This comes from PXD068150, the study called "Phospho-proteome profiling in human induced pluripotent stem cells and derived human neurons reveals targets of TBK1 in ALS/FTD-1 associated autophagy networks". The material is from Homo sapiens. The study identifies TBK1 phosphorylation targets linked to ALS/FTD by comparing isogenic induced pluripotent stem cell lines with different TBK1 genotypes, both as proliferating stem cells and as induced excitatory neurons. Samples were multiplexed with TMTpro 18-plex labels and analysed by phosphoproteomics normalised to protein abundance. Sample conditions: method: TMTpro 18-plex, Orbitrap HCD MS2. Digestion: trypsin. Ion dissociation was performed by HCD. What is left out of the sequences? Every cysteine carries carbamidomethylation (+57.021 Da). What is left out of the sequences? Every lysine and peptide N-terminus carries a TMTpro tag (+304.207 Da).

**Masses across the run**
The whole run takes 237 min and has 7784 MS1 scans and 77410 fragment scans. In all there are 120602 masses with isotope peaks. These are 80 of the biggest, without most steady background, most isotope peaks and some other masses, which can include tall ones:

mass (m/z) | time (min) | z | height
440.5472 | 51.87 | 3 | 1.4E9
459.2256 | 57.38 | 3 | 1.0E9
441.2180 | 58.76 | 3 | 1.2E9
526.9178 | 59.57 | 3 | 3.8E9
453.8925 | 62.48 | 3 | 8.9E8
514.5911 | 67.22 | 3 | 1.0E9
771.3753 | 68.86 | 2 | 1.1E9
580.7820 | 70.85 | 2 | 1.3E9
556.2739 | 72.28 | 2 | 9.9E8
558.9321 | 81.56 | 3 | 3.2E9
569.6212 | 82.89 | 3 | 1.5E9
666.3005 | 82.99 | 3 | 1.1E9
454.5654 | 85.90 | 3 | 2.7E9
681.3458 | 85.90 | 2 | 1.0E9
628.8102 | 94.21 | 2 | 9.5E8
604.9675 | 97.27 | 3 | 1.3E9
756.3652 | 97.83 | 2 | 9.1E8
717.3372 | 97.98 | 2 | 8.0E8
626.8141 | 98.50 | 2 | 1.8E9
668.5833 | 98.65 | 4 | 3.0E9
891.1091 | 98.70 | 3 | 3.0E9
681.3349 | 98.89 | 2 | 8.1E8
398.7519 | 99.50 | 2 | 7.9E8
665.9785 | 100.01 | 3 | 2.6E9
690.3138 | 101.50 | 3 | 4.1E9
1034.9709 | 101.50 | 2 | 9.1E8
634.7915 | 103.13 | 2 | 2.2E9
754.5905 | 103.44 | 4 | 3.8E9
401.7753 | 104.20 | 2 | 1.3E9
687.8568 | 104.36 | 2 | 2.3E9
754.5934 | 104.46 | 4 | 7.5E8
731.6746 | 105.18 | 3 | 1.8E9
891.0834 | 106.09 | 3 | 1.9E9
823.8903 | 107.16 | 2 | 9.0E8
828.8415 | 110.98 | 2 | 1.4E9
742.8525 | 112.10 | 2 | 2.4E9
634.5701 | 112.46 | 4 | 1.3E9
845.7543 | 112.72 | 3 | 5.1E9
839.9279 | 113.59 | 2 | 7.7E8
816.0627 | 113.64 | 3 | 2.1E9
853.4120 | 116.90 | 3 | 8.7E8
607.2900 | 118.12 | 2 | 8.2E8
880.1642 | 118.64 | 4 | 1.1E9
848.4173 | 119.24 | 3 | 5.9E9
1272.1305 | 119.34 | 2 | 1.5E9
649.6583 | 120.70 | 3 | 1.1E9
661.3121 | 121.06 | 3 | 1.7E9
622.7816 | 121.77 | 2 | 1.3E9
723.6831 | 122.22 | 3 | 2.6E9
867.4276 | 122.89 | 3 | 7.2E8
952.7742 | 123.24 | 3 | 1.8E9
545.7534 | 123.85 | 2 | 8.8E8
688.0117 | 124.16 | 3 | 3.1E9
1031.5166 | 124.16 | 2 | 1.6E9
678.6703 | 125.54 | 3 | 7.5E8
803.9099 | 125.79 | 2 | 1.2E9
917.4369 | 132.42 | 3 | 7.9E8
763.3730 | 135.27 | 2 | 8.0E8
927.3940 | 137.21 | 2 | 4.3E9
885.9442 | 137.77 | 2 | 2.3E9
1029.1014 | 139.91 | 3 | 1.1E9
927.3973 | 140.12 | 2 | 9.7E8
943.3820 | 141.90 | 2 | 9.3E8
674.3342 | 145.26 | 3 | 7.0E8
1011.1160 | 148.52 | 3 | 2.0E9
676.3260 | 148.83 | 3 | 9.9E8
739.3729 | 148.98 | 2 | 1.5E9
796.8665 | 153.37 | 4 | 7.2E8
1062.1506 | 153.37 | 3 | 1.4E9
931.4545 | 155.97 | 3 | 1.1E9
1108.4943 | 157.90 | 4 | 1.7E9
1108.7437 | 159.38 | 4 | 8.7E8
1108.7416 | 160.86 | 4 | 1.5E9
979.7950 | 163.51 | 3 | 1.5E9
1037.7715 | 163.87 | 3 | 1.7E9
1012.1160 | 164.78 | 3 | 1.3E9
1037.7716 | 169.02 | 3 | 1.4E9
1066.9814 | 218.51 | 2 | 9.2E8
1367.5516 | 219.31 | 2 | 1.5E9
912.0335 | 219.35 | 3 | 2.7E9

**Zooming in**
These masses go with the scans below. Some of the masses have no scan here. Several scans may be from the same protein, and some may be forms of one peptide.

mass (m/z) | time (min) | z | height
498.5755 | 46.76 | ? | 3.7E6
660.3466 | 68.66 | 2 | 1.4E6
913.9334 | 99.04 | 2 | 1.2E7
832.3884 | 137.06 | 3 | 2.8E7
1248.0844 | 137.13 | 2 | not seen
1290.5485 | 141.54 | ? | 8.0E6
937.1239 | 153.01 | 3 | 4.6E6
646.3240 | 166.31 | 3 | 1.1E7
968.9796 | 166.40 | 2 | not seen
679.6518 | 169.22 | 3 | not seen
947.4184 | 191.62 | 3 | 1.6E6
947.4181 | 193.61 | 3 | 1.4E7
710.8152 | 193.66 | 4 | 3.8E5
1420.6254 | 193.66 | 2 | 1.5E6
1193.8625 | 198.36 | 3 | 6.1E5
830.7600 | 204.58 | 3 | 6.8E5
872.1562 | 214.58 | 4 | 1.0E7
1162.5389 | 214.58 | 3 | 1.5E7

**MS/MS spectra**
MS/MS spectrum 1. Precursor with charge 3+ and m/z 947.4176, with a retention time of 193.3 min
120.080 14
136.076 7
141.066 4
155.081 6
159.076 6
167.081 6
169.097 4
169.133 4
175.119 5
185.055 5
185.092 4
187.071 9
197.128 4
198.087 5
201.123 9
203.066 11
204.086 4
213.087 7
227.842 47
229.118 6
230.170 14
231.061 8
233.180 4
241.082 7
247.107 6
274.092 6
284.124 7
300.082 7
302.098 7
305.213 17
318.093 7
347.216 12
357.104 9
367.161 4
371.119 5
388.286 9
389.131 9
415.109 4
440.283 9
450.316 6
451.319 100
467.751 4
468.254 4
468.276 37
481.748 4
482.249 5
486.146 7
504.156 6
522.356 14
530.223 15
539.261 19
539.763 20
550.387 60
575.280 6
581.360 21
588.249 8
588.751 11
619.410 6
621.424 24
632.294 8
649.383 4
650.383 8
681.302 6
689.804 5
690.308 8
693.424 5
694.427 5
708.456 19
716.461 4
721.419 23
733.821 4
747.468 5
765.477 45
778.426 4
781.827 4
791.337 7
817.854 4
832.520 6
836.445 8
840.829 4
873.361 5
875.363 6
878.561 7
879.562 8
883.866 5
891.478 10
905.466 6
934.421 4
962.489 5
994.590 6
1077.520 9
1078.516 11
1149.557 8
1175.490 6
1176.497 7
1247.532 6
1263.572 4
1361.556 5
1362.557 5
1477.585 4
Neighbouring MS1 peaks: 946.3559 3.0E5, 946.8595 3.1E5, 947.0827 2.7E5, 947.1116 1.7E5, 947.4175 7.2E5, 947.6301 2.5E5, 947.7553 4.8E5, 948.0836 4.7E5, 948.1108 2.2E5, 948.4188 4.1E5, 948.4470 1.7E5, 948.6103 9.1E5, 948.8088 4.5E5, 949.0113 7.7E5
Best hit: YLS[+79.9663]ADS[+79.9663]GDADDSDADLGSAVK (prob. 0.99)
Explained peaks: 136.076 (imm(Y)) | 300.082 (DDS-H2O internal) | 302.098 (DAD internal) | 305.213 (tag ion) | 318.093 (DDS internal) | 389.131 (ADDS internal) | 440.283 (a1+) | 451.319 (y1+) | 468.276 (b1+) | 550.387 (y2+) | 581.360 (b2+) | 621.424 (y3+) | 650.383 (b3-H3PO4+) | 708.456 (y4+) | 721.419 (b4-H3PO4+) | 747.468 (y5-H2O+) | 765.477 (y5+) | 836.445 (b5-H3PO4+) | 878.561 (y6+) | 879.562 (y6+ iso1) | 934.421 (b5+) | 1175.490 (b8-H3PO4+) | 1176.497 (b8-H3PO4+ iso1) | 1361.556 (b10-H3PO4+) | 1362.557 (b10-H3PO4+ iso1)

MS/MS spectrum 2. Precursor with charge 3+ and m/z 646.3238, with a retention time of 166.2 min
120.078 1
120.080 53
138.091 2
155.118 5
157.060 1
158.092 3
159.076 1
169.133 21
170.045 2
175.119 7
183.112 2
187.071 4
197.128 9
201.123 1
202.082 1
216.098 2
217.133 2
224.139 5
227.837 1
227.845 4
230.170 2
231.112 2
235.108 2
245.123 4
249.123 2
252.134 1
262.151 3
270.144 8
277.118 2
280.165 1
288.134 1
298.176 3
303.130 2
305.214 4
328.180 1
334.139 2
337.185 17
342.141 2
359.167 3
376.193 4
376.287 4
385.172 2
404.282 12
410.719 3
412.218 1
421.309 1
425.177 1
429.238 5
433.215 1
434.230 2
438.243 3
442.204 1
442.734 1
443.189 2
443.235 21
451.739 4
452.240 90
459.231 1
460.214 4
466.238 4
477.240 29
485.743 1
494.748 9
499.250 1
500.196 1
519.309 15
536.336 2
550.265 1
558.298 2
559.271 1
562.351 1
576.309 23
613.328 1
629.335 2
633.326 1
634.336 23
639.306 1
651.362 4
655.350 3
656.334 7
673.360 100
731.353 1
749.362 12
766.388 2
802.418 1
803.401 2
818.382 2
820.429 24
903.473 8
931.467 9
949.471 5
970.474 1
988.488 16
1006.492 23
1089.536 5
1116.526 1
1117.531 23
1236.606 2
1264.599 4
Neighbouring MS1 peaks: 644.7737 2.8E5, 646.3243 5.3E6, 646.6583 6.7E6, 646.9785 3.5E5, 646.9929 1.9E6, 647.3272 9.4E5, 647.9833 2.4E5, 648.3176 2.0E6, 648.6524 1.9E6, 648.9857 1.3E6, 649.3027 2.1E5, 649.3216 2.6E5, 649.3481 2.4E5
Best hit: VDDDS[-18.0106]LGEFPVTNSR (prob. 0.85)
Explained peaks: 120.080 (imm(F)) | 155.118 (S[-18.0106]L-CO internal) | 158.092 (y1-NH3+) | 159.076 (GE-CO internal) | 169.133 (PV-CO internal) | 175.119 (y1+) | 183.112 (S[-18.0106]L internal) | 187.071 (GE internal) | 197.128 (PV internal) | 201.123 (VT internal) | 202.082 (NS internal) | 216.098 (TN internal) | 245.123 (y2-NH3+) | 249.123 (EF-CO internal) | 262.151 (y2+) | 277.118 (EF internal) | 280.165 (PVT-H2O internal) | 298.176 (PVT internal) | 303.130 (TNS internal) | 305.214 (tag ion) | 328.180 (y6-H2O++) | 334.139 (GEF internal) | 337.185 (y6++) | 359.167 (y3-NH3+) | 376.193 (y3+) | 376.287 (a1+) | 404.282 (b1+) | 410.719 (y7++) | 412.218 (PVTN internal) | 459.231 (y4-H2O+) | 460.214 (y4-NH3+) | 466.238 (y8-H2O++) | 477.240 (y4+) | 494.748 (y9-H2O++) | 499.250 (PVTNS internal) | 519.309 (b2+) | 558.298 (y5-H2O+) | 576.309 (y5+) | 634.336 (b3+) | 655.350 (y6-H2O+) | 656.334 (y6-NH3+) | 673.360 (y6+) | 731.353 (b4-H2O+) | 749.362 (b4+) | 802.418 (y7-H2O+) | 803.401 (y7-NH3+) | 818.382 (b5+) | 820.429 (y7+) | 903.473 (a6+) | 931.467 (b6+) | 949.471 (y8+) | 970.474 (b7-H2O+) | 988.488 (b7+) | 1006.492 (y9+) | 1089.536 (a8+) | 1117.531 (b8+) | 1236.606 (a9+) | 1264.599 (b9+)

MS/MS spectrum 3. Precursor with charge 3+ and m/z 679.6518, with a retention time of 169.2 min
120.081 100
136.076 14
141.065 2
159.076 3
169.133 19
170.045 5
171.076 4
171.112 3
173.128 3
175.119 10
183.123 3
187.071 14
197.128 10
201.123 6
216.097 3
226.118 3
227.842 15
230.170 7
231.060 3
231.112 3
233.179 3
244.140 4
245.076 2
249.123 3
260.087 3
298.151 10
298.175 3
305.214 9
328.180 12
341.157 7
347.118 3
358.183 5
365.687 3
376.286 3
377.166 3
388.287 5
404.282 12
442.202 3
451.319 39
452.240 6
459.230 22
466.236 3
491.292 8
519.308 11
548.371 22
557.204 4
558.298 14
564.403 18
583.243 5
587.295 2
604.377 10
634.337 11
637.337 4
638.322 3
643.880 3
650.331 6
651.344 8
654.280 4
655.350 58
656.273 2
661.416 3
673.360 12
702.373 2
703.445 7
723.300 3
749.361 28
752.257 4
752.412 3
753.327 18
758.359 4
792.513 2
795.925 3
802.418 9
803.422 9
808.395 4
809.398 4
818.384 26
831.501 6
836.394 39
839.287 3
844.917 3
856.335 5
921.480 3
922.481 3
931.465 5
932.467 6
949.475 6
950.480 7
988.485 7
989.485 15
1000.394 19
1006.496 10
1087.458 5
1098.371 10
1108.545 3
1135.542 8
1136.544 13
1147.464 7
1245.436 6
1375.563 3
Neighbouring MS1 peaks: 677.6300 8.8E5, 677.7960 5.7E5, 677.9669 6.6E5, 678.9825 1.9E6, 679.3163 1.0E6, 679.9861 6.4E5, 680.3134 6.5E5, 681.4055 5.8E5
Best hit: VDDDSLGEFPVTNS[+79.9663]R selected as M+2 (prob. 0.99)
Explained peaks: 120.081 (imm(F)) | 159.076 (GE-CO internal) | 169.133 (PV-CO internal) | 171.112 (LG internal) | 173.128 (SL-CO internal) | 175.119 (y1+) | 187.071 (GE internal) | 197.128 (PV internal) | 201.123 (SL internal) | 216.097 (TN internal) | 231.060 (DD internal) | 244.140 (y2-H3PO4+) | 298.175 (PVT internal) | 305.214 (tag ion) | 328.180 (y6-H3PO4++) | 358.183 (y3-H3PO4+) | 376.286 (a1+) | 377.166 (y6++) | 404.282 (b1+) | 459.230 (y4-H3PO4+) | 466.236 (y8-H3PO4++) | 519.308 (b2+) | 557.204 (y4+) | 558.298 (y5-H3PO4+) | 634.337 (b3+) | 655.350 (y6-H3PO4+) | 656.273 (y5+) | 749.361 (b4+) | 753.327 (y6+) | 802.418 (y7-H3PO4+) | 803.422 (y7-H3PO4+ iso1) | 808.395 (a5+) | 809.398 (a5+ iso1) | 818.384 (b5-H2O+) | 836.394 (b5+) | 921.480 (a6+) | 922.481 (a6+ iso1) | 931.465 (b6-H2O+) | 932.467 (b6-H2O+ iso1) | 949.475 (b6+) | 950.480 (b6+ iso1) | 988.485 (b7-H2O+) | 989.485 (b7-H2O+ iso1) | 1006.496 (b7+) | 1135.542 (b8+) | 1136.544 (b8+ iso1)

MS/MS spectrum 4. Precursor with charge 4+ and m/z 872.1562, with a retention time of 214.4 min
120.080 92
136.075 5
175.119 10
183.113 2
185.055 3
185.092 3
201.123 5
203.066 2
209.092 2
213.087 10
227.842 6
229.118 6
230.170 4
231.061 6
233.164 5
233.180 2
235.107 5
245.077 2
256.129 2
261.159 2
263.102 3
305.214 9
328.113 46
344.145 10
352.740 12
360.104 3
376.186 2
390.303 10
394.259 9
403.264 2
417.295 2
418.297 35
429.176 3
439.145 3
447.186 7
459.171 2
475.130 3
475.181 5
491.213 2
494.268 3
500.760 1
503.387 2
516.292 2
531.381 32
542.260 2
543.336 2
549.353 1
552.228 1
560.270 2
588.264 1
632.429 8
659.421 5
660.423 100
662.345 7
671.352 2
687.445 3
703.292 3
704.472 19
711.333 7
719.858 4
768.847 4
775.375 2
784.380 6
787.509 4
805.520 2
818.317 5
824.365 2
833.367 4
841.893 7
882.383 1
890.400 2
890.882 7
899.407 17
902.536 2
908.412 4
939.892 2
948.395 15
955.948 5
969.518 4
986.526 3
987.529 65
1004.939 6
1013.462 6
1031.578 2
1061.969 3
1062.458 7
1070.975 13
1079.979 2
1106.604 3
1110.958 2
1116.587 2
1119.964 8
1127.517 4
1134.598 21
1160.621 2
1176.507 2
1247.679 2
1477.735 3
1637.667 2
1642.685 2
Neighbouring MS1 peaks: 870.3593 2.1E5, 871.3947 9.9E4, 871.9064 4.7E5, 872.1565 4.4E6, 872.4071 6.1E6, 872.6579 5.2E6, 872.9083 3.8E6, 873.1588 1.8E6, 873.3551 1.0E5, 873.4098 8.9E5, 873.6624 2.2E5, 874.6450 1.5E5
Best hit: ILEPDDFLDDLDDEDYEEDT[+79.9663]PKR (prob. 0.99)
Explained peaks: 120.080 (imm(F)) | 136.075 (imm(Y)) | 175.119 (y1+) | 185.092 (PD-CO internal) | 201.123 (LD-CO internal) | 203.066 (DD-CO internal) | 213.087 (PD internal) | 229.118 (LD internal) | 231.061 (DD internal) | 233.164 (FL-CO internal) | 235.107 (DF-CO internal) | 245.077 (DE internal) | 261.159 (FL internal) | 263.102 (DF internal) | 305.214 (tag ion) | 328.113 (PDD internal) | 344.145 (LDD internal) | 352.740 (y3++) | 360.104 (DDE internal) | 376.186 (DFL internal) | 390.303 (a1+) | 394.259 (y4-H3PO4++) | 418.297 (b1+) | 459.171 (DDLD internal) | 475.130 (DDED internal) | 475.181 (PDDF internal) | 491.213 (DDFL internal) | 500.760 (y5++) | 503.387 (a2+) | 516.292 (y6-H3PO4++) | 531.381 (b2+) | 588.264 (PDDFL internal) | 632.429 (a3+) | 660.423 (b3+) | 662.345 (y8-H3PO4++) | 687.445 (y3-NH3+) | 703.292 (PDDFLD internal) | 704.472 (y3+) | 711.333 (y8++) | 719.858 (y9-H3PO4++) | 768.847 (y9++) | 784.380 (y10-H3PO4++) | 787.509 (y4-H3PO4+) | 824.365 (y10-H2O++) | 833.367 (y10++) | 841.893 (y11-H3PO4++) | 890.882 (y11++) | 899.407 (y12-H3PO4++) | 902.536 (y5-H3PO4+) | 948.395 (y12++) | 955.948 (y13-H3PO4++) | 969.518 (b6-H2O+) | 987.529 (b6+) | 1004.939 (y13++) | 1013.462 (y14-H3PO4++) | 1031.578 (y6-H3PO4+) | 1062.458 (y14++) | 1070.975 (y15-H3PO4++) | 1106.604 (a7+) | 1110.958 (y15-H2O++) | 1116.587 (b7-H2O+) | 1119.964 (y15++) | 1127.517 (y16-H3PO4++) | 1134.598 (b7+) | 1160.621 (y7-H3PO4+) | 1176.507 (y16++) | 1247.679 (b8+) | 1477.735 (b10+)

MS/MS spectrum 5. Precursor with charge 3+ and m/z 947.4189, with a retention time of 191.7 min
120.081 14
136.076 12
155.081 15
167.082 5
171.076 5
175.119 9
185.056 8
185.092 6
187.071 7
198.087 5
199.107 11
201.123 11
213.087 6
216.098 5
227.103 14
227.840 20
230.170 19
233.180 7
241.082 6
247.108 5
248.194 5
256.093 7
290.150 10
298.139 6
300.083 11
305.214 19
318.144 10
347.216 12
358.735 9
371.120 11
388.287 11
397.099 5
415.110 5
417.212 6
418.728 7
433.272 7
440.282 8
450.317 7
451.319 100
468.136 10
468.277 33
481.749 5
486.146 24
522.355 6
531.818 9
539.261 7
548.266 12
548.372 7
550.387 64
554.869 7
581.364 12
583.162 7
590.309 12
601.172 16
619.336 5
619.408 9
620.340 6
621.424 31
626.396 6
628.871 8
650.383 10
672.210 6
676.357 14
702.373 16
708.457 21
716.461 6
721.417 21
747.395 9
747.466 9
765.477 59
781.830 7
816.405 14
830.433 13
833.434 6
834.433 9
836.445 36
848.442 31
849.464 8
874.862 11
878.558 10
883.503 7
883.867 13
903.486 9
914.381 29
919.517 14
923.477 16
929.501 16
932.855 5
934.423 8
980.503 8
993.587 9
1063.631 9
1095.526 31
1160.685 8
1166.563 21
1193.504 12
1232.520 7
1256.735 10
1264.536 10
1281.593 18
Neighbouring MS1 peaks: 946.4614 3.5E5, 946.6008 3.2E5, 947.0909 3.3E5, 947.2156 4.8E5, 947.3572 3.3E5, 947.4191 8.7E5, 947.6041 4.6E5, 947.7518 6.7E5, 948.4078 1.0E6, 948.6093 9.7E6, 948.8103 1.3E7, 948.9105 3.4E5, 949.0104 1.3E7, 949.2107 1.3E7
Same precursor as scan 1, but 2 min earlier. A modification may sit on another residue here, which would move the fragments between the two sites. The peaks in common include that scan's b2+, b5+, y1+, y2+, y3+, y4+, y5+ and y6+.
Best hit: YLS[+79.9663]ADSGDADDS[+79.9663]DADLGSAVK (prob. 0.99)
Explained peaks: 136.076 (imm(Y)) | 187.071 (AD internal) | 198.087 (GSA-H2O internal) | 216.098 (GSA internal) | 305.214 (tag ion) | 440.282 (a1+) | 451.319 (y1+) | 468.277 (b1+) | 550.387 (y2+) | 581.364 (b2+) | 621.424 (y3+) | 650.383 (b3-H3PO4+) | 708.457 (y4+) | 721.417 (b4-H3PO4+) | 747.466 (y5-H2O+) | 765.477 (y5+) | 836.445 (b5-H3PO4+) | 878.558 (y6+) | 923.477 (b6-H3PO4+) | 934.423 (b5+) | 980.503 (b7-H3PO4+) | 993.587 (y7+) | 1095.526 (b8-H3PO4+) | 1166.563 (b9-H3PO4+) | 1193.504 (b8+) | 1264.536 (b9+) | 1281.593 (b10-H3PO4+)

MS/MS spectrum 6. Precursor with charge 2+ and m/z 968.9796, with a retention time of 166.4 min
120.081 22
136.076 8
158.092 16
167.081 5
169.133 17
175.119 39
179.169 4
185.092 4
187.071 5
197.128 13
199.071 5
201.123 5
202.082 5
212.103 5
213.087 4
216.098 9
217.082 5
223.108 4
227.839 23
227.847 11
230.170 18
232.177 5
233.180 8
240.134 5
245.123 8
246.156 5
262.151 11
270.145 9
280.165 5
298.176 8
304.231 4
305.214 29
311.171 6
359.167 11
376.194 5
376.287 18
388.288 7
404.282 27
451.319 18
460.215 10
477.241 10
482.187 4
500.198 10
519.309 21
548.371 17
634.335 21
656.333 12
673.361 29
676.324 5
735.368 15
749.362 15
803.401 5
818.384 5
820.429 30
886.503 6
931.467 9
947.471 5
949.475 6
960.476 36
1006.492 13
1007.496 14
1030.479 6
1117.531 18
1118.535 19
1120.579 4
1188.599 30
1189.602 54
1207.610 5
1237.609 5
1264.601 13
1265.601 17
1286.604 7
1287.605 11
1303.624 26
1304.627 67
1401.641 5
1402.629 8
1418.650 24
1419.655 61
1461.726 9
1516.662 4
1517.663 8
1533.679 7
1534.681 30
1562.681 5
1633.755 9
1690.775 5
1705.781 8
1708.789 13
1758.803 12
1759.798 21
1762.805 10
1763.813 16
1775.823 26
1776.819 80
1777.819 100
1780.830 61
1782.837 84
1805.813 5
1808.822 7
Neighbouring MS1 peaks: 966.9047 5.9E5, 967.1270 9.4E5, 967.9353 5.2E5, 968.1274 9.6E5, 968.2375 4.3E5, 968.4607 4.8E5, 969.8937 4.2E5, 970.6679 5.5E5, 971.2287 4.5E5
Same neutral mass as scan 2, in a different charge state and at about the same time. Shared peaks include that scan's y1+, y2+, y3+, y4+, y6+, y7+, y8+ and y9+.
Best hit: VDDDS[-18.0106]LGEFPVTNSR (prob. 0.90)
Explained peaks: 120.081 (imm(F)) | 158.092 (y1-NH3+) | 175.119 (y1+) | 240.134 (S[-18.0106]LG internal) | 245.123 (y2-NH3+) | 262.151 (y2+) | 280.165 (PVT-H2O internal) | 298.176 (PVT internal) | 305.214 (tag ion) | 359.167 (y3-NH3+) | 376.194 (y3+) | 376.287 (a1+) | 404.282 (b1+) | 460.215 (y4-NH3+) | 477.241 (y4+) | 519.309 (b2+) | 634.335 (b3+) | 656.333 (y6-NH3+) | 673.361 (y6+) | 749.362 (b4+) | 803.401 (y7-NH3+) | 818.384 (b5+) | 820.429 (y7+) | 931.467 (b6+) | 949.475 (y8+) | 960.476 (precursor-NH3++) | 1006.492 (y9+) | 1007.496 (y9+ iso1) | 1117.531 (b8+) | 1118.535 (b8+ iso1) | 1188.599 (y11+) | 1264.601 (b9+) | 1265.601 (b9+ iso1) | 1286.604 (y12-NH3+) | 1303.624 (y12+) | 1418.650 (y13+) | 1516.662 (y14-NH3+) | 1533.679 (y14+)

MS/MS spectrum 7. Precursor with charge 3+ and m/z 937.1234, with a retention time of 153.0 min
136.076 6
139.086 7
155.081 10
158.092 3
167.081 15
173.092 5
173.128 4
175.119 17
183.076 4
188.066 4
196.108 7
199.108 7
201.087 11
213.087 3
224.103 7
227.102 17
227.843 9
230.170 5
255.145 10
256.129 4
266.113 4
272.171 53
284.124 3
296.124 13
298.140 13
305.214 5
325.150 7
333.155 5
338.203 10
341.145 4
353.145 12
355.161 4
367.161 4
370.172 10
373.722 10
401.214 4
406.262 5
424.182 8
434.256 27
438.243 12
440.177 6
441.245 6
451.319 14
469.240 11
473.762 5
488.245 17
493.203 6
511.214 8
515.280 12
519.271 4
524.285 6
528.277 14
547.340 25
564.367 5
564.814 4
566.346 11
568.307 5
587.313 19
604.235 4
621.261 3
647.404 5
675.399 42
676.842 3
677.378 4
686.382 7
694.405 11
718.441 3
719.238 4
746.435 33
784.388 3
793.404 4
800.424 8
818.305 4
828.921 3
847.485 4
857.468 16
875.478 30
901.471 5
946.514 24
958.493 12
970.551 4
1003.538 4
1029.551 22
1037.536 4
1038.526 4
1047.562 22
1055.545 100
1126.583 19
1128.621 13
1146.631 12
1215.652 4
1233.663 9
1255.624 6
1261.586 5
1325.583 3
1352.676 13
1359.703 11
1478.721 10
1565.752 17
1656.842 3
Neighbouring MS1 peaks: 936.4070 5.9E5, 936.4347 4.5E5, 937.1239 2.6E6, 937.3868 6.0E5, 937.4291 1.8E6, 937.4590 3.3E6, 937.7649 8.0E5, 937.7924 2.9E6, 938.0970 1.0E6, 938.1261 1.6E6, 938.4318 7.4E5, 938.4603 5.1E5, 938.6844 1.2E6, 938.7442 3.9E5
Best hit: ELQAEATVSGS[+79.9663]PEAPGTNVVSEPR (prob. 0.99)
Explained peaks: 155.081 (PG internal) | 158.092 (y1-NH3+) | 173.092 (AT internal) | 175.119 (y1+) | 183.076 (AE-H2O internal) | 199.108 (PE-CO internal) | 201.087 (AE internal) | 227.102 (PE internal) | 255.145 (y2-NH3+) | 256.129 (PGT internal) | 272.171 (y2+) | 298.140 (PEA internal) | 305.214 (tag ion) | 355.161 (EAPG internal) | 370.172 (PGTN internal) | 401.214 (y3+) | 406.262 (a1+) | 434.256 (b1+) | 469.240 (PGTNV internal) | 488.245 (y4+) | 519.271 (y10-H2O++) | 528.277 (y10++) | 547.340 (b2+) | 568.307 (PGTNVV internal) | 587.313 (y5+) | 647.404 (a3+) | 675.399 (b3+) | 676.842 (y13++) | 686.382 (y6+) | 718.441 (a4+) | 746.435 (b4+) | 800.424 (y7+) | 847.485 (a5+) | 857.468 (b5-H2O+) | 875.478 (b5+) | 901.471 (y8+) | 946.514 (b6+) | 958.493 (y9+) | 1029.551 (b7-H2O+) | 1037.536 (y10-H2O+) | 1038.526 (y10-NH3+) | 1047.562 (b7+) | 1055.545 (y10+) | 1126.583 (y11+) | 1128.621 (b8-H2O+) | 1146.631 (b8+) | 1215.652 (b9-H2O+) | 1233.663 (b9+) | 1255.624 (y12+) | 1352.676 (y13+) | 1359.703 (b11-H3PO4+) | 1478.721 (y15-H3PO4+) | 1565.752 (y16-H3PO4+) | 1656.842 (b14-H3PO4+)

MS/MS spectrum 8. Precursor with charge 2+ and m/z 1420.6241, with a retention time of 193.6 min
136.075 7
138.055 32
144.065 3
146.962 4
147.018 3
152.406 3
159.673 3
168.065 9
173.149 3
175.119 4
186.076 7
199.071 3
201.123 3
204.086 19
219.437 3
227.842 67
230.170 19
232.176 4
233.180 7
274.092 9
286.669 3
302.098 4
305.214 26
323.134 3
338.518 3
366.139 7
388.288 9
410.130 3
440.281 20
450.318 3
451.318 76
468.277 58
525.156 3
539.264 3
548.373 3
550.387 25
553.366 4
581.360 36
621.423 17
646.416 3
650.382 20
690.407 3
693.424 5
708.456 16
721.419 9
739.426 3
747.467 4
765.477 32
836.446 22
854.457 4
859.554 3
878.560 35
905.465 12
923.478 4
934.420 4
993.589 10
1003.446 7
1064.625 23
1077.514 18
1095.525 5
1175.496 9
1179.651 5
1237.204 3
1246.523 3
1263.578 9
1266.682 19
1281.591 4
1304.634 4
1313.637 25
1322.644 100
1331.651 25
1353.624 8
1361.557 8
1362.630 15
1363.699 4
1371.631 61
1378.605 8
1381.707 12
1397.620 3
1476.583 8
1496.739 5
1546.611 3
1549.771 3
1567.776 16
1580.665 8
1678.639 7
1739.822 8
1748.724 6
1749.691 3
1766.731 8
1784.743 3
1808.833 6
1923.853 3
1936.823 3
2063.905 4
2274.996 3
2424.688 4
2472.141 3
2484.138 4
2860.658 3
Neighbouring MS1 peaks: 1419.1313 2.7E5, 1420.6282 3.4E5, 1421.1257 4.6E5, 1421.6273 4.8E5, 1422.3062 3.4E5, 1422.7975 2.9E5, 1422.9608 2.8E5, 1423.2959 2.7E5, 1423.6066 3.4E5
The same neutral mass as scan 5, at another charge, but 2 min later. A modification may sit on another residue here, which would move the fragments between the two sites. Recurring here: scan 5's b5+, y1+, y2+, y3+, y4+, y5+, y6+ and y7+.
Best hit: YLS[+79.9663]ADS[+79.9663]GDADDSDADLGSAVK (prob. 0.99)
Explained peaks: 136.075 (imm(Y)) | 302.098 (DAD internal) | 305.214 (tag ion) | 440.281 (a1+) | 451.318 (y1+) | 468.277 (b1+) | 550.387 (y2+) | 553.366 (a2+) | 581.360 (b2+) | 621.423 (y3+) | 650.382 (b3-H3PO4+) | 708.456 (y4+) | 721.419 (b4-H3PO4+) | 747.467 (y5-H2O+) | 765.477 (y5+) | 836.446 (b5-H3PO4+) | 878.560 (y6+) | 934.420 (b5+) | 993.589 (y7+) | 1003.446 (b6-H3PO4+) | 1064.625 (y8+) | 1175.496 (b8-H3PO4+) | 1179.651 (y9+) | 1246.523 (b9-H3PO4+) | 1266.682 (y10+) | 1361.557 (b10-H3PO4+) | 1363.699 (y11-H2O+) | 1371.631 (precursor-H3PO4++) | 1381.707 (y11+) | 1476.583 (b11-H3PO4+) | 1496.739 (y12+) | 1549.771 (y13-H2O+) | 1567.776 (y13+) | 1678.639 (b13-H3PO4+) | 1739.822 (y15+) | 1749.691 (b14-H3PO4+) | 1808.833 (y16-H3PO4+) | 1923.853 (y17-H3PO4+) | 2274.996 (y20-H3PO4+)

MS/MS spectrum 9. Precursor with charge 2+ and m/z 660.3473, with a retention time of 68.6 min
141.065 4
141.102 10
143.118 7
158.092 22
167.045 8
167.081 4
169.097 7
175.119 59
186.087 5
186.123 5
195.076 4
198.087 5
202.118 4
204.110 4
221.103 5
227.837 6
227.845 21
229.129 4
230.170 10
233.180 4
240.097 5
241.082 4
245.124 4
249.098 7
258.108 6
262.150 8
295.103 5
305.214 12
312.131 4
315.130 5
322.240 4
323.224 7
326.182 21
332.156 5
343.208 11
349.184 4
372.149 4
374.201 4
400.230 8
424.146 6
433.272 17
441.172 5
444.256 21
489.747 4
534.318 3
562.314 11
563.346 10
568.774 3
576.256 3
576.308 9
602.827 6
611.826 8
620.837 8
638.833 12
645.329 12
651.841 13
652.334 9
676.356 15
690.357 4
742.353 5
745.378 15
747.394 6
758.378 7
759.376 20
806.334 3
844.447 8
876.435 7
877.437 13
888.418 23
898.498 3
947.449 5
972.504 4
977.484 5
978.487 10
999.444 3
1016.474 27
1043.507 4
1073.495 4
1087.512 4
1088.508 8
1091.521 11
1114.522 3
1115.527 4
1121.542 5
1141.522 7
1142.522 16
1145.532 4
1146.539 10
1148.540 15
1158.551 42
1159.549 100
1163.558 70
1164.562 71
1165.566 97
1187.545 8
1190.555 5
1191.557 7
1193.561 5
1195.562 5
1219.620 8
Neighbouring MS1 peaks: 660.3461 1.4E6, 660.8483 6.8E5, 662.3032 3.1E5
Best hit: QENAETPAR (prob. 0.99)
Explained peaks: 158.092 (y1-NH3+) | 175.119 (y1+) | 229.129 (y2-NH3+) | 305.214 (tag ion) | 326.182 (y3-NH3+) | 343.208 (y3+) | 433.272 (b1+) | 444.256 (y4+) | 534.318 (a2+) | 562.314 (b2+) | 676.356 (b3+) | 747.394 (b4+) | 758.378 (y7+) | 876.435 (b5+) | 977.484 (b6+)

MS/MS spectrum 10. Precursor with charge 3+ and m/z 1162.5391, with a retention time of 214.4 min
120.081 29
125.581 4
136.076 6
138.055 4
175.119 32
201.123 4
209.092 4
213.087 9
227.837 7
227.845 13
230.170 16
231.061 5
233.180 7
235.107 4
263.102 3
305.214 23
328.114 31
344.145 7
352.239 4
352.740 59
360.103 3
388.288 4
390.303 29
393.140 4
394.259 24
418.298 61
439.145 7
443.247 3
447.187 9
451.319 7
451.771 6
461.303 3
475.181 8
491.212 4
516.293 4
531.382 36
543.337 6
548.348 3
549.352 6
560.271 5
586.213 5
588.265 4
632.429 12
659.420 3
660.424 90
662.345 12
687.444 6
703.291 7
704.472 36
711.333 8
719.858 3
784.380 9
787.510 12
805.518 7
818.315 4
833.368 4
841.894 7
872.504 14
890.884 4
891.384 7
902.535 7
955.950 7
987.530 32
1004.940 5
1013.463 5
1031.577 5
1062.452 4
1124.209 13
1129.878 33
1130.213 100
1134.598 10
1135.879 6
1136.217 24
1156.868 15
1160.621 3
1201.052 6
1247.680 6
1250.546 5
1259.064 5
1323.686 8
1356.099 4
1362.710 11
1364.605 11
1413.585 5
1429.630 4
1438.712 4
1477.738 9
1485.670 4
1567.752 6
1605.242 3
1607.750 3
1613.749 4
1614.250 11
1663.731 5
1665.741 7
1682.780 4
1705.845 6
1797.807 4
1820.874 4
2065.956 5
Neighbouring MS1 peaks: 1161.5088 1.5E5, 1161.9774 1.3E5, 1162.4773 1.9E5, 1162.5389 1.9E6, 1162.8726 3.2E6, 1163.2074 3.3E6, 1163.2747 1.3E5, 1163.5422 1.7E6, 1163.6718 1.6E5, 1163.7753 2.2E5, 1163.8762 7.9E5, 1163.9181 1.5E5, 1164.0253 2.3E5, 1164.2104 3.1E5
The same neutral mass as scan 4, in a different charge state and at about the same time. Recurring here: that scan's y1+, y3+, y3++, y8++, y10++, y11++, y13++ and y14++.
Best hit: ILEPDDFLDDLDDEDYEEDT[+79.9663]PKR (prob. 0.99)
Explained peaks: 120.081 (imm(F)) | 136.076 (imm(Y)) | 175.119 (y1+) | 213.087 (PD internal) | 231.061 (DD internal) | 235.107 (DF-CO internal) | 263.102 (DF internal) | 305.214 (tag ion) | 328.114 (PDD internal) | 344.145 (LDD internal) | 352.740 (y3++) | 360.103 (DDE internal) | 390.303 (a1+) | 394.259 (y4-H3PO4++) | 418.298 (b1+) | 443.247 (y4++) | 451.771 (y5-H3PO4++) | 475.181 (PDDF internal) | 491.212 (DDFL internal) | 516.293 (y6-H3PO4++) | 531.382 (b2+) | 588.265 (PDDFL internal) | 632.429 (a3+) | 660.424 (b3+) | 662.345 (y8-H3PO4++) | 687.444 (y3-NH3+) | 703.291 (PDDFLD internal) | 704.472 (y3+) | 711.333 (y8++) | 719.858 (y9-H3PO4++) | 784.380 (y10-H3PO4++) | 787.510 (y4-H3PO4+) | 833.368 (y10++) | 841.894 (y11-H3PO4++) | 872.504 (b5+) | 890.884 (y11++) | 891.384 (y11++ iso1) | 902.535 (y5-H3PO4+) | 955.950 (y13-H3PO4++) | 987.530 (b6+) | 1004.940 (y13++) | 1013.463 (y14-H3PO4++) | 1031.577 (y6-H3PO4+) | 1062.452 (y14++) | 1129.878 (precursor-H3PO4+++) | 1130.213 (precursor-H3PO4+++ iso1) | 1134.598 (b7+) | 1156.868 (precursor-NH3+++) | 1160.621 (y7-H3PO4+) | 1201.052 (y17-H3PO4++) | 1247.680 (b8+) | 1323.686 (y8-H3PO4+) | 1362.710 (b9+) | 1364.605 (y20-H3PO4++) | 1413.585 (y20++) | 1438.712 (y9-H3PO4+) | 1477.738 (b10+) | 1485.670 (y22-H3PO4++) | 1567.752 (y10-H3PO4+) | 1665.741 (y10+) | 1682.780 (y11-H3PO4+) | 1705.845 (b12+) | 1797.807 (y12-H3PO4+) | 1820.874 (b13+)

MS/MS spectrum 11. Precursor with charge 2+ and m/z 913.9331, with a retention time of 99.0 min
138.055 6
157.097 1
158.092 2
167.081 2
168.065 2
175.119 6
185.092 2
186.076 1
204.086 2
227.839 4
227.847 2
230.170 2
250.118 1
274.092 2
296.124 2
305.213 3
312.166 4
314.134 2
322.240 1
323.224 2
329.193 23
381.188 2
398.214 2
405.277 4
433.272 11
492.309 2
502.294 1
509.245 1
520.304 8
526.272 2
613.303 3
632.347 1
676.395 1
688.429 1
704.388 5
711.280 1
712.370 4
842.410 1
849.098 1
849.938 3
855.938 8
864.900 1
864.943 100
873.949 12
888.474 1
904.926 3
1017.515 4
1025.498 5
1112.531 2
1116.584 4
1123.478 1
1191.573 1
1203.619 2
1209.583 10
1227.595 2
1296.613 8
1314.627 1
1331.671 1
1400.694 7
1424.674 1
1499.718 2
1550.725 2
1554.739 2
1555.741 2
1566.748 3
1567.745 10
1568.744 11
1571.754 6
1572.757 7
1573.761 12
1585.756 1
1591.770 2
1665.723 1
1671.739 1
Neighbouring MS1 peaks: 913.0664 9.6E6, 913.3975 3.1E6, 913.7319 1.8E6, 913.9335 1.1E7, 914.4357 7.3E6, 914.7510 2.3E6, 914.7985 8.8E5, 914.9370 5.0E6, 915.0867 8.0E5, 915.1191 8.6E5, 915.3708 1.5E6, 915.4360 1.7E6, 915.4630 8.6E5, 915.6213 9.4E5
Best hit: QSPSPSEVSQS[+79.9663]PGR (prob. 0.99)
Explained peaks: 157.097 (SP-CO internal) | 158.092 (y1-NH3+) | 167.081 (SP-H2O internal) | 175.119 (y1+) | 185.092 (SP internal) | 296.124 (PSE-H2O internal) | 305.213 (tag ion) | 312.166 (y3-NH3+) | 314.134 (PSE internal) | 329.193 (y3+) | 398.214 (y4-H3PO4+) | 405.277 (a1+) | 433.272 (b1+) | 492.309 (a2+) | 502.294 (b2-H2O+) | 520.304 (b2+) | 526.272 (y5-H3PO4+) | 613.303 (y6-H3PO4+) | 676.395 (a4+) | 704.388 (b4+) | 711.280 (y6+) | 712.370 (y7-H3PO4+) | 864.943 (precursor-H3PO4++) | 888.474 (b6+) | 904.926 (precursor-H2O++) | 1017.515 (b7+) | 1025.498 (y10-H3PO4+) | 1112.531 (y11-H3PO4+) | 1116.584 (b8+) | 1123.478 (y10+) | 1203.619 (b9+) | 1209.583 (y12-H3PO4+) | 1296.613 (y13-H3PO4+) | 1331.671 (b10+) | 1400.694 (b11-H3PO4+)

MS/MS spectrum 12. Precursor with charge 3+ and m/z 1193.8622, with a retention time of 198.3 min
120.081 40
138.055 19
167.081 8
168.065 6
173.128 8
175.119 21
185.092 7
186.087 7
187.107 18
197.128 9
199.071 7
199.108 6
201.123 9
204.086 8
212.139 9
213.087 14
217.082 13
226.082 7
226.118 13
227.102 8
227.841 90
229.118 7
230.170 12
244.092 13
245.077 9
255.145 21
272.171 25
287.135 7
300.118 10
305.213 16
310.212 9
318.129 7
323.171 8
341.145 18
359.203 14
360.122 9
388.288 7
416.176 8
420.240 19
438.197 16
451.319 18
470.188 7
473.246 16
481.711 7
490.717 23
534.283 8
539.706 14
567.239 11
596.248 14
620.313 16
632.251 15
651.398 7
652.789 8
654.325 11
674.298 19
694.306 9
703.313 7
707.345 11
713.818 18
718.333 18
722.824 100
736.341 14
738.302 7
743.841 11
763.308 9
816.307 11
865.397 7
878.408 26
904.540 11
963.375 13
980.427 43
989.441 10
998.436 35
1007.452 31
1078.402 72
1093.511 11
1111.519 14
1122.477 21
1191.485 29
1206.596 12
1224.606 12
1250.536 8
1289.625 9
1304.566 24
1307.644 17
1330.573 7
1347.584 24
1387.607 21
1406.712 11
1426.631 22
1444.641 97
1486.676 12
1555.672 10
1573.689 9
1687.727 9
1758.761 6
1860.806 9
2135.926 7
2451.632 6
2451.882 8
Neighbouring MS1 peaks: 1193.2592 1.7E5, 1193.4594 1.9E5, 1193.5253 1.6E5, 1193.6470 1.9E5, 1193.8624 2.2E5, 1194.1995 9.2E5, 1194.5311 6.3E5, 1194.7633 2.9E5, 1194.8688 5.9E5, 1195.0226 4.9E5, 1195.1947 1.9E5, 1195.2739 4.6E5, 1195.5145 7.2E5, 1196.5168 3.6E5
Best hit: DNS[+79.9663]DFDLLTVSETANEPPQDEGNSFNSPR (prob. 0.99)
Explained peaks: 120.081 (imm(F)) | 167.081 (SP-H2O internal) | 173.128 (TV-CO internal) | 175.119 (y1+) | 185.092 (SP internal) | 186.087 (AN internal) | 187.107 (VS internal) | 199.071 (SE-H2O internal) | 199.108 (EP-CO internal) | 201.123 (TV internal) | 217.082 (SE internal) | 226.082 (NE-H2O internal) | 226.118 (PQ internal) | 227.102 (EP internal) | 229.118 (DL internal) | 244.092 (NE internal) | 245.077 (DE internal) | 255.145 (y2-NH3+) | 272.171 (y2+) | 287.135 (TAN internal) | 300.118 (SET-H2O internal) | 305.213 (tag ion) | 318.129 (SET internal) | 323.171 (PPQ internal) | 341.145 (NEP internal) | 359.203 (y3+) | 416.176 (ETAN internal) | 420.240 (b1+) | 438.197 (NEPP internal) | 470.188 (PQDE internal) | 473.246 (y4+) | 534.283 (b2+) | 567.239 (PPQDE internal) | 620.313 (y5+) | 674.298 (y12++) | 707.345 (y6+) | 713.818 (y13-H2O++) | 718.333 (b4-H3PO4+) | 722.824 (y13++) | 816.307 (b4+) | 865.397 (b5-H3PO4+) | 878.408 (y8+) | 963.375 (b5+) | 980.427 (b6-H3PO4+) | 989.441 (y9-H2O+) | 1007.452 (y9+) | 1078.402 (b6+) | 1093.511 (b7-H3PO4+) | 1122.477 (y10+) | 1191.485 (b7+) | 1206.596 (b8-H3PO4+) | 1250.536 (y11+) | 1304.566 (b8+) | 1307.644 (b9-H3PO4+) | 1330.573 (y12-NH3+) | 1347.584 (y12+) | 1387.607 (b9-H2O+) | 1406.712 (b10-H3PO4+) | 1426.631 (y13-H2O+) | 1444.641 (y13+) | 1486.676 (b10-H2O+) | 1555.672 (y14-H2O+) | 1573.689 (y14+) | 1687.727 (y15+) | 1758.761 (y16+) | 2135.926 (b16+)

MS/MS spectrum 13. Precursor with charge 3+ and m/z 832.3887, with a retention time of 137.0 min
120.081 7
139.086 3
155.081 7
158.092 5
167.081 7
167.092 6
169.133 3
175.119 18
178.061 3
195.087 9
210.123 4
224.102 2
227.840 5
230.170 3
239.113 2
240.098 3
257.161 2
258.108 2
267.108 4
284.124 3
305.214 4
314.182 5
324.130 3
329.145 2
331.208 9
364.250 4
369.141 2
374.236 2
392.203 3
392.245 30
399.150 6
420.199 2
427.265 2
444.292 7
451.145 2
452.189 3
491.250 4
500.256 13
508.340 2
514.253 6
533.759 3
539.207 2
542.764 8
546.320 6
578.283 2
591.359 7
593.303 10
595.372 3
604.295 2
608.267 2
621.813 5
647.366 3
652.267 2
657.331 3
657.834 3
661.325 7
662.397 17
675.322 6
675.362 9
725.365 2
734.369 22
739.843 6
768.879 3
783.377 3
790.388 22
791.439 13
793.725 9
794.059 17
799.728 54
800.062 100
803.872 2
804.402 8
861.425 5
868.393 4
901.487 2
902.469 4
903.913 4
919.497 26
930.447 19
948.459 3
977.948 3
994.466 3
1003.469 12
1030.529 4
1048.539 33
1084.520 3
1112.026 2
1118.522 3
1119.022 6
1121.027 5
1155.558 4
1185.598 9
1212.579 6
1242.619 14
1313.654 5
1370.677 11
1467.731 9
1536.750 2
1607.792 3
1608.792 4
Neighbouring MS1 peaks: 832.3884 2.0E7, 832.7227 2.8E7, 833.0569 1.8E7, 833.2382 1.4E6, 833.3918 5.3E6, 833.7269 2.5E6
Best hit: SPGEDAS[+79.9663]PGAGHEQEAFLGVR (prob. 0.99)
Explained peaks: 120.081 (imm(F)) | 155.081 (PG internal) | 158.092 (y1-NH3+) | 167.092 (GH-CO internal) | 175.119 (y1+) | 195.087 (GH internal) | 239.113 (HE-CO internal) | 240.098 (EQ-H2O internal) | 257.161 (y2-NH3+) | 258.108 (EQ internal) | 267.108 (HE internal) | 284.124 (PGE internal) | 305.214 (tag ion) | 314.182 (y3-NH3+) | 324.130 (GHE internal) | 329.145 (QEA internal) | 331.208 (y3+) | 364.250 (a1+) | 392.245 (b1+) | 399.150 (PGED internal) | 420.199 (PGAGH internal) | 427.265 (y4-NH3+) | 444.292 (y4+) | 452.189 (GHEQ internal) | 546.320 (b3+) | 591.359 (y5+) | 593.303 (y10++) | 621.813 (y11++) | 647.366 (a4+) | 657.331 (y12++) | 657.834 (y12++ iso1) | 662.397 (y6+) | 675.322 (b12-H3PO4++) | 675.362 (b4+) | 725.365 (y14-H2O++) | 734.369 (y14++) | 739.843 (b13-H3PO4++) | 768.879 (y15-H3PO4++) | 790.388 (b5+) | 791.439 (y7+) | 799.728 (precursor-H3PO4+++) | 800.062 (precursor-H3PO4+++ iso1) | 803.872 (b14-H3PO4++) | 804.402 (y16-H3PO4++) | 861.425 (b6+) | 868.393 (b15-H3PO4++) | 901.487 (y8-H2O+) | 902.469 (y8-NH3+) | 903.913 (b16-H3PO4++) | 919.497 (y8+) | 930.447 (b7-H3PO4+) | 1003.469 (y20-H3PO4++) | 1030.529 (y9-H2O+) | 1048.539 (y9+) | 1084.520 (b9-H3PO4+) | 1112.026 (b20-H3PO4++) | 1155.558 (b10-H3PO4+) | 1185.598 (y10+) | 1212.579 (b11-H3PO4+) | 1242.619 (y11+) | 1313.654 (y12+) | 1370.677 (y13+) | 1467.731 (y14+) | 1536.750 (y15-H3PO4+) | 1607.792 (y16-H3PO4+) | 1608.792 (y16-H3PO4+ iso1)

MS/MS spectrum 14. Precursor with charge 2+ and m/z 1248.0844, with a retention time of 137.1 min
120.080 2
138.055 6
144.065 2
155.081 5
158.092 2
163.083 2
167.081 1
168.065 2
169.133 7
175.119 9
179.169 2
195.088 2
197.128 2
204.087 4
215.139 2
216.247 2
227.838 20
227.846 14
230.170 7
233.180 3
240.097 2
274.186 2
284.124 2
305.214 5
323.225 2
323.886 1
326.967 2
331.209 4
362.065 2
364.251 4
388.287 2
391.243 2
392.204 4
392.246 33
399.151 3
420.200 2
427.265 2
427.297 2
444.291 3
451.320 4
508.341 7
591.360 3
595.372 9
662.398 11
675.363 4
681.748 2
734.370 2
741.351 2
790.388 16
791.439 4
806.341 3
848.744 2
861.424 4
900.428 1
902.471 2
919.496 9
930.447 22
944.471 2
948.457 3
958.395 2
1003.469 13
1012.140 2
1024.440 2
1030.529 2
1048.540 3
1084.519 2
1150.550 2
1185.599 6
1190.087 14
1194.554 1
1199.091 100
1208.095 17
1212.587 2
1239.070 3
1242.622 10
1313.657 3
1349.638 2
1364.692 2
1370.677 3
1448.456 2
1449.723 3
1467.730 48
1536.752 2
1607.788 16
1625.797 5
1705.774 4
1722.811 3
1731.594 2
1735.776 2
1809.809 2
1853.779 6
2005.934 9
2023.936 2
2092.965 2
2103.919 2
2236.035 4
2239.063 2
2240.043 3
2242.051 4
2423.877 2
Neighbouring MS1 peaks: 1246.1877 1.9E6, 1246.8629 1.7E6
Same neutral mass as scan 13, at another charge and at about the same time. The peaks in common include that scan's y8+, y9+, y10+, y11+, y12+, y13+, y14+ and y14++.
Best hit: SPGEDAS[+79.9663]PGAGHEQEAFLGVR (prob. 0.99)
Explained peaks: 120.080 (imm(F)) | 155.081 (PG internal) | 158.092 (y1-NH3+) | 175.119 (y1+) | 195.088 (GH internal) | 274.186 (y2+) | 284.124 (PGE internal) | 305.214 (tag ion) | 331.209 (y3+) | 364.251 (a1+) | 392.246 (b1+) | 399.151 (PGED internal) | 420.200 (PGAGH internal) | 427.265 (y4-NH3+) | 444.291 (y4+) | 591.360 (y5+) | 662.398 (y6+) | 675.363 (b4+) | 734.370 (y14++) | 790.388 (b5+) | 791.439 (y7+) | 861.424 (b6+) | 902.471 (y8-NH3+) | 919.496 (y8+) | 930.447 (b7-H3PO4+) | 1003.469 (y20-H3PO4++) | 1030.529 (y9-H2O+) | 1048.540 (y9+) | 1084.519 (b9-H3PO4+) | 1185.599 (y10+) | 1199.091 (precursor-H3PO4++) | 1212.587 (b11-H3PO4+) | 1239.070 (precursor-H2O++) | 1242.622 (y11+) | 1313.657 (y12+) | 1349.638 (b12-H3PO4+) | 1370.677 (y13+) | 1449.723 (y14-H2O+) | 1467.730 (y14+) | 1536.752 (y15-H3PO4+) | 1607.788 (y16-H3PO4+) | 1705.774 (y16+) | 1722.811 (y17-H3PO4+) | 1735.776 (b15-H3PO4+) | 2005.934 (y20-H3PO4+) | 2103.919 (y20+)

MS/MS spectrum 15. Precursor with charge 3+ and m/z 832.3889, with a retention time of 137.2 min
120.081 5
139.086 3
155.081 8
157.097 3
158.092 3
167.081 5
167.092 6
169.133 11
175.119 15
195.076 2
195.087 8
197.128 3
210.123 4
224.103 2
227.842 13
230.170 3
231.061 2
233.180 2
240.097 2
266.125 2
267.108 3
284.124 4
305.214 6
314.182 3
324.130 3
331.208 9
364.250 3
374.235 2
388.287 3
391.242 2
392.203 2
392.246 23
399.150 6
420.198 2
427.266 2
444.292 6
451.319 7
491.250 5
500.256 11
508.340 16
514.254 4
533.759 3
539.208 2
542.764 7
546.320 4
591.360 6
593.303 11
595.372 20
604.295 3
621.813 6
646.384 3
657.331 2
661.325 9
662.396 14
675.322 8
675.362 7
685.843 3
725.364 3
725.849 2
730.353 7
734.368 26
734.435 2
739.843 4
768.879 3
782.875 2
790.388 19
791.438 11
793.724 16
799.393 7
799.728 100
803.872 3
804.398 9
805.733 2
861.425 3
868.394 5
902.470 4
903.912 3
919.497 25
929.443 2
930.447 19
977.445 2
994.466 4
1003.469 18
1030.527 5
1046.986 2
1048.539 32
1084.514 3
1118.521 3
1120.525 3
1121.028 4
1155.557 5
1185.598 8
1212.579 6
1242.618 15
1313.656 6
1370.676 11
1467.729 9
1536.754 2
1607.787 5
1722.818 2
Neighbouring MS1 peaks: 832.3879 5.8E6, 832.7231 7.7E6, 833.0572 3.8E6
Same precursor as scan 13 and at about the same time. Recurring here: scan 13's y10++, y11+, y11++, y12+, y12++, y13+, y14+ and y14++.
Best hit: SPGEDAS[+79.9663]PGAGHEQEAFLGVR (prob. 0.99)
Explained peaks: 120.081 (imm(F)) | 155.081 (PG internal) | 157.097 (GV internal) | 158.092 (y1-NH3+) | 167.092 (GH-CO internal) | 175.119 (y1+) | 195.087 (GH internal) | 266.125 (AGH internal) | 267.108 (HE internal) | 284.124 (PGE internal) | 305.214 (tag ion) | 314.182 (y3-NH3+) | 324.130 (GHE internal) | 331.208 (y3+) | 364.250 (a1+) | 392.246 (b1+) | 399.150 (PGED internal) | 420.198 (PGAGH internal) | 427.266 (y4-NH3+) | 444.292 (y4+) | 546.320 (b3+) | 591.360 (y5+) | 593.303 (y10++) | 621.813 (y11++) | 657.331 (y12++) | 662.396 (y6+) | 675.322 (b12-H3PO4++) | 675.362 (b4+) | 685.843 (y13++) | 725.364 (y14-H2O++) | 725.849 (y14-NH3++) | 734.368 (y14++) | 739.843 (b13-H3PO4++) | 768.879 (y15-H3PO4++) | 790.388 (b5+) | 791.438 (y7+) | 799.728 (precursor-H3PO4+++) | 803.872 (b14-H3PO4++) | 804.398 (y16-H3PO4++) | 861.425 (b6+) | 868.394 (b15-H3PO4++) | 902.470 (y8-NH3+) | 903.912 (b16-H3PO4++) | 919.497 (y8+) | 930.447 (b7-H3PO4+) | 977.445 (b17-H3PO4++) | 1003.469 (y20-H3PO4++) | 1030.527 (y9-H2O+) | 1048.539 (y9+) | 1084.514 (b9-H3PO4+) | 1155.557 (b10-H3PO4+) | 1185.598 (y10+) | 1212.579 (b11-H3PO4+) | 1242.618 (y11+) | 1313.656 (y12+) | 1370.676 (y13+) | 1467.729 (y14+) | 1536.754 (y15-H3PO4+) | 1607.787 (y16-H3PO4+) | 1722.818 (y17-H3PO4+)

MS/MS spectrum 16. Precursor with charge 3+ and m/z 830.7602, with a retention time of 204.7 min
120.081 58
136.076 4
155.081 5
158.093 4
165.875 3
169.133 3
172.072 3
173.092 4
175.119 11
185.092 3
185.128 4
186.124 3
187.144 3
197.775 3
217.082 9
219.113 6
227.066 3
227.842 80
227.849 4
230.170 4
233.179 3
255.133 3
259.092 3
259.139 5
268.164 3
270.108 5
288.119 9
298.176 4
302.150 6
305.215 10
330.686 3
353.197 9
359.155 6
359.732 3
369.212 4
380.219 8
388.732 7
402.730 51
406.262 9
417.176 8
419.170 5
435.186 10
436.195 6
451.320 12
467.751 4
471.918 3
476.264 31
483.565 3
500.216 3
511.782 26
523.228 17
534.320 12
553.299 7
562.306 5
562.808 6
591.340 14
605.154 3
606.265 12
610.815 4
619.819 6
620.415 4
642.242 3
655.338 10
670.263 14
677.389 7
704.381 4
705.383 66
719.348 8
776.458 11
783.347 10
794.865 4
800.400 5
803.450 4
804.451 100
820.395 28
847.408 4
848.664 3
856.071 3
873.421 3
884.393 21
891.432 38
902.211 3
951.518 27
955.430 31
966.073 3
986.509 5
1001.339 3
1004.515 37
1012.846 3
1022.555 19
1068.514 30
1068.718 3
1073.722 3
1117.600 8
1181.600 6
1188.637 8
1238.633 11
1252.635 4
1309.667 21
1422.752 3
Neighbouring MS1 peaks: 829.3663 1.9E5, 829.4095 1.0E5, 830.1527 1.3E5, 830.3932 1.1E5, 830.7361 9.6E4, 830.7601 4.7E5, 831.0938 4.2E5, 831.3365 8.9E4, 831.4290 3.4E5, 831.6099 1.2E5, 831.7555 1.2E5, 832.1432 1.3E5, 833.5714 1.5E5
Best hit: TQGNVFATDAILATLM[+15.9949]SCTR (prob. 0.99)
Explained peaks: 120.081 (imm(F)) | 155.081 (AT-H2O internal) | 158.093 (y1-NH3+) | 172.072 (GN internal) | 173.092 (AT internal) | 175.119 (y1+) | 185.128 (AI internal) | 217.082 (TD internal) | 219.113 (FA internal) | 259.139 (y2-NH3+) | 270.108 (ATD-H2O internal) | 288.119 (ATD internal) | 305.215 (tag ion) | 359.155 (ATDA internal) | 406.262 (b1+) | 419.170 (y3-NH3+) | 435.186 (FATD internal) | 436.195 (y3+) | 523.228 (y4+) | 534.320 (b2+) | 591.340 (b3+) | 606.265 (y5-CH4SO+) | 670.263 (y5+) | 677.389 (a4+) | 705.383 (b4+) | 719.348 (y6-CH4SO+) | 776.458 (a5+) | 783.347 (y6+) | 804.451 (b5+) | 820.395 (y7-CH4SO+) | 884.393 (y7+) | 891.432 (y8-CH4SO+) | 951.518 (b6+) | 955.430 (y8+) | 1004.515 (y9-CH4SO+) | 1022.555 (b7+) | 1068.514 (y9+) | 1117.600 (y10-CH4SO+) | 1181.600 (y10+) | 1188.637 (y11-CH4SO+) | 1238.633 (b9+) | 1252.635 (y11+) | 1309.667 (b10+) | 1422.752 (b11+)

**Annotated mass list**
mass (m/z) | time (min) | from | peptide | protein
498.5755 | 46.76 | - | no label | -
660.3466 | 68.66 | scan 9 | QENAETPAR | CRYBG1
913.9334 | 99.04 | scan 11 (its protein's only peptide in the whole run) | QSPSPSEVSQS[+79.9663]PGR | BRPF1 (rests on one peptide)
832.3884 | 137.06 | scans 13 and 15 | SPGEDAS[+79.9663]PGAGHEQEAFLGVR | CRYBG1
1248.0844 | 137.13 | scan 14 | SPGEDAS[+79.9663]PGAGHEQEAFLGVR | CRYBG1
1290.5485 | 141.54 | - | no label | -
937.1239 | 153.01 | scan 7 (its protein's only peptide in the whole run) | ELQAEATVSGS[+79.9663]PEAPGTNVVSEPR | UBXN6 (rests on one peptide)
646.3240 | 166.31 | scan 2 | VDDDS[-18.0106]LGEFPVTNSR | DPF2
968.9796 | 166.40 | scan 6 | VDDDS[-18.0106]LGEFPVTNSR | DPF2
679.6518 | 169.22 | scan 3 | VDDDSLGEFPVTNS[+79.9663]R selected as M+2 | DPF2
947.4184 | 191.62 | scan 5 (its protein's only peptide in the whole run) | YLS[+79.9663]ADSGDADDS[+79.9663]DADLGSAVK | TTF1 (rests on one peptide)
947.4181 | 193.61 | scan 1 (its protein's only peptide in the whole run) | YLS[+79.9663]ADS[+79.9663]GDADDSDADLGSAVK | TTF1 (rests on one peptide)
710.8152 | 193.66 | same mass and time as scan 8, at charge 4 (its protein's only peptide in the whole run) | YLS[+79.9663]ADS[+79.9663]GDADDSDADLGSAVK | TTF1 (rests on one peptide)
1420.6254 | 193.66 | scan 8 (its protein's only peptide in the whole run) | YLS[+79.9663]ADS[+79.9663]GDADDSDADLGSAVK | TTF1 (rests on one peptide)
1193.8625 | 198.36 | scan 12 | DNS[+79.9663]DFDLLTVSETANEPPQDEGNSFNSPR | EIF3D
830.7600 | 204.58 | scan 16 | TQGNVFATDAILATLM[+15.9949]SCTR | EIF3D
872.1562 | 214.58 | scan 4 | ILEPDDFLDDLDDEDYEEDT[+79.9663]PKR | DPF2
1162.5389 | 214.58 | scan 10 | ILEPDDFLDDLDDEDYEEDT[+79.9663]PKR | DPF2

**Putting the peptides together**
- Scans 2, 3, 4, 6 and 10: 2 peptides of Zinc finger protein ubi-d4 (DPF2, Q92785). These scans cover residues 138-152 and 157-179 of its 391 residues.
- Scans 9, 13, 14 and 15: 2 peptides of Beta/gamma crystallin domain-containing protein 1 (CRYBG1, Q9Y4K1). These scans cover residues 265-294 of its 2131 residues.
- Scans 12 and 16: 2 peptides of Eukaryotic translation initiation factor 3 subunit D (EIF3D, O15371). These scans cover residues 241-260 and 282-310 of its 548 residues.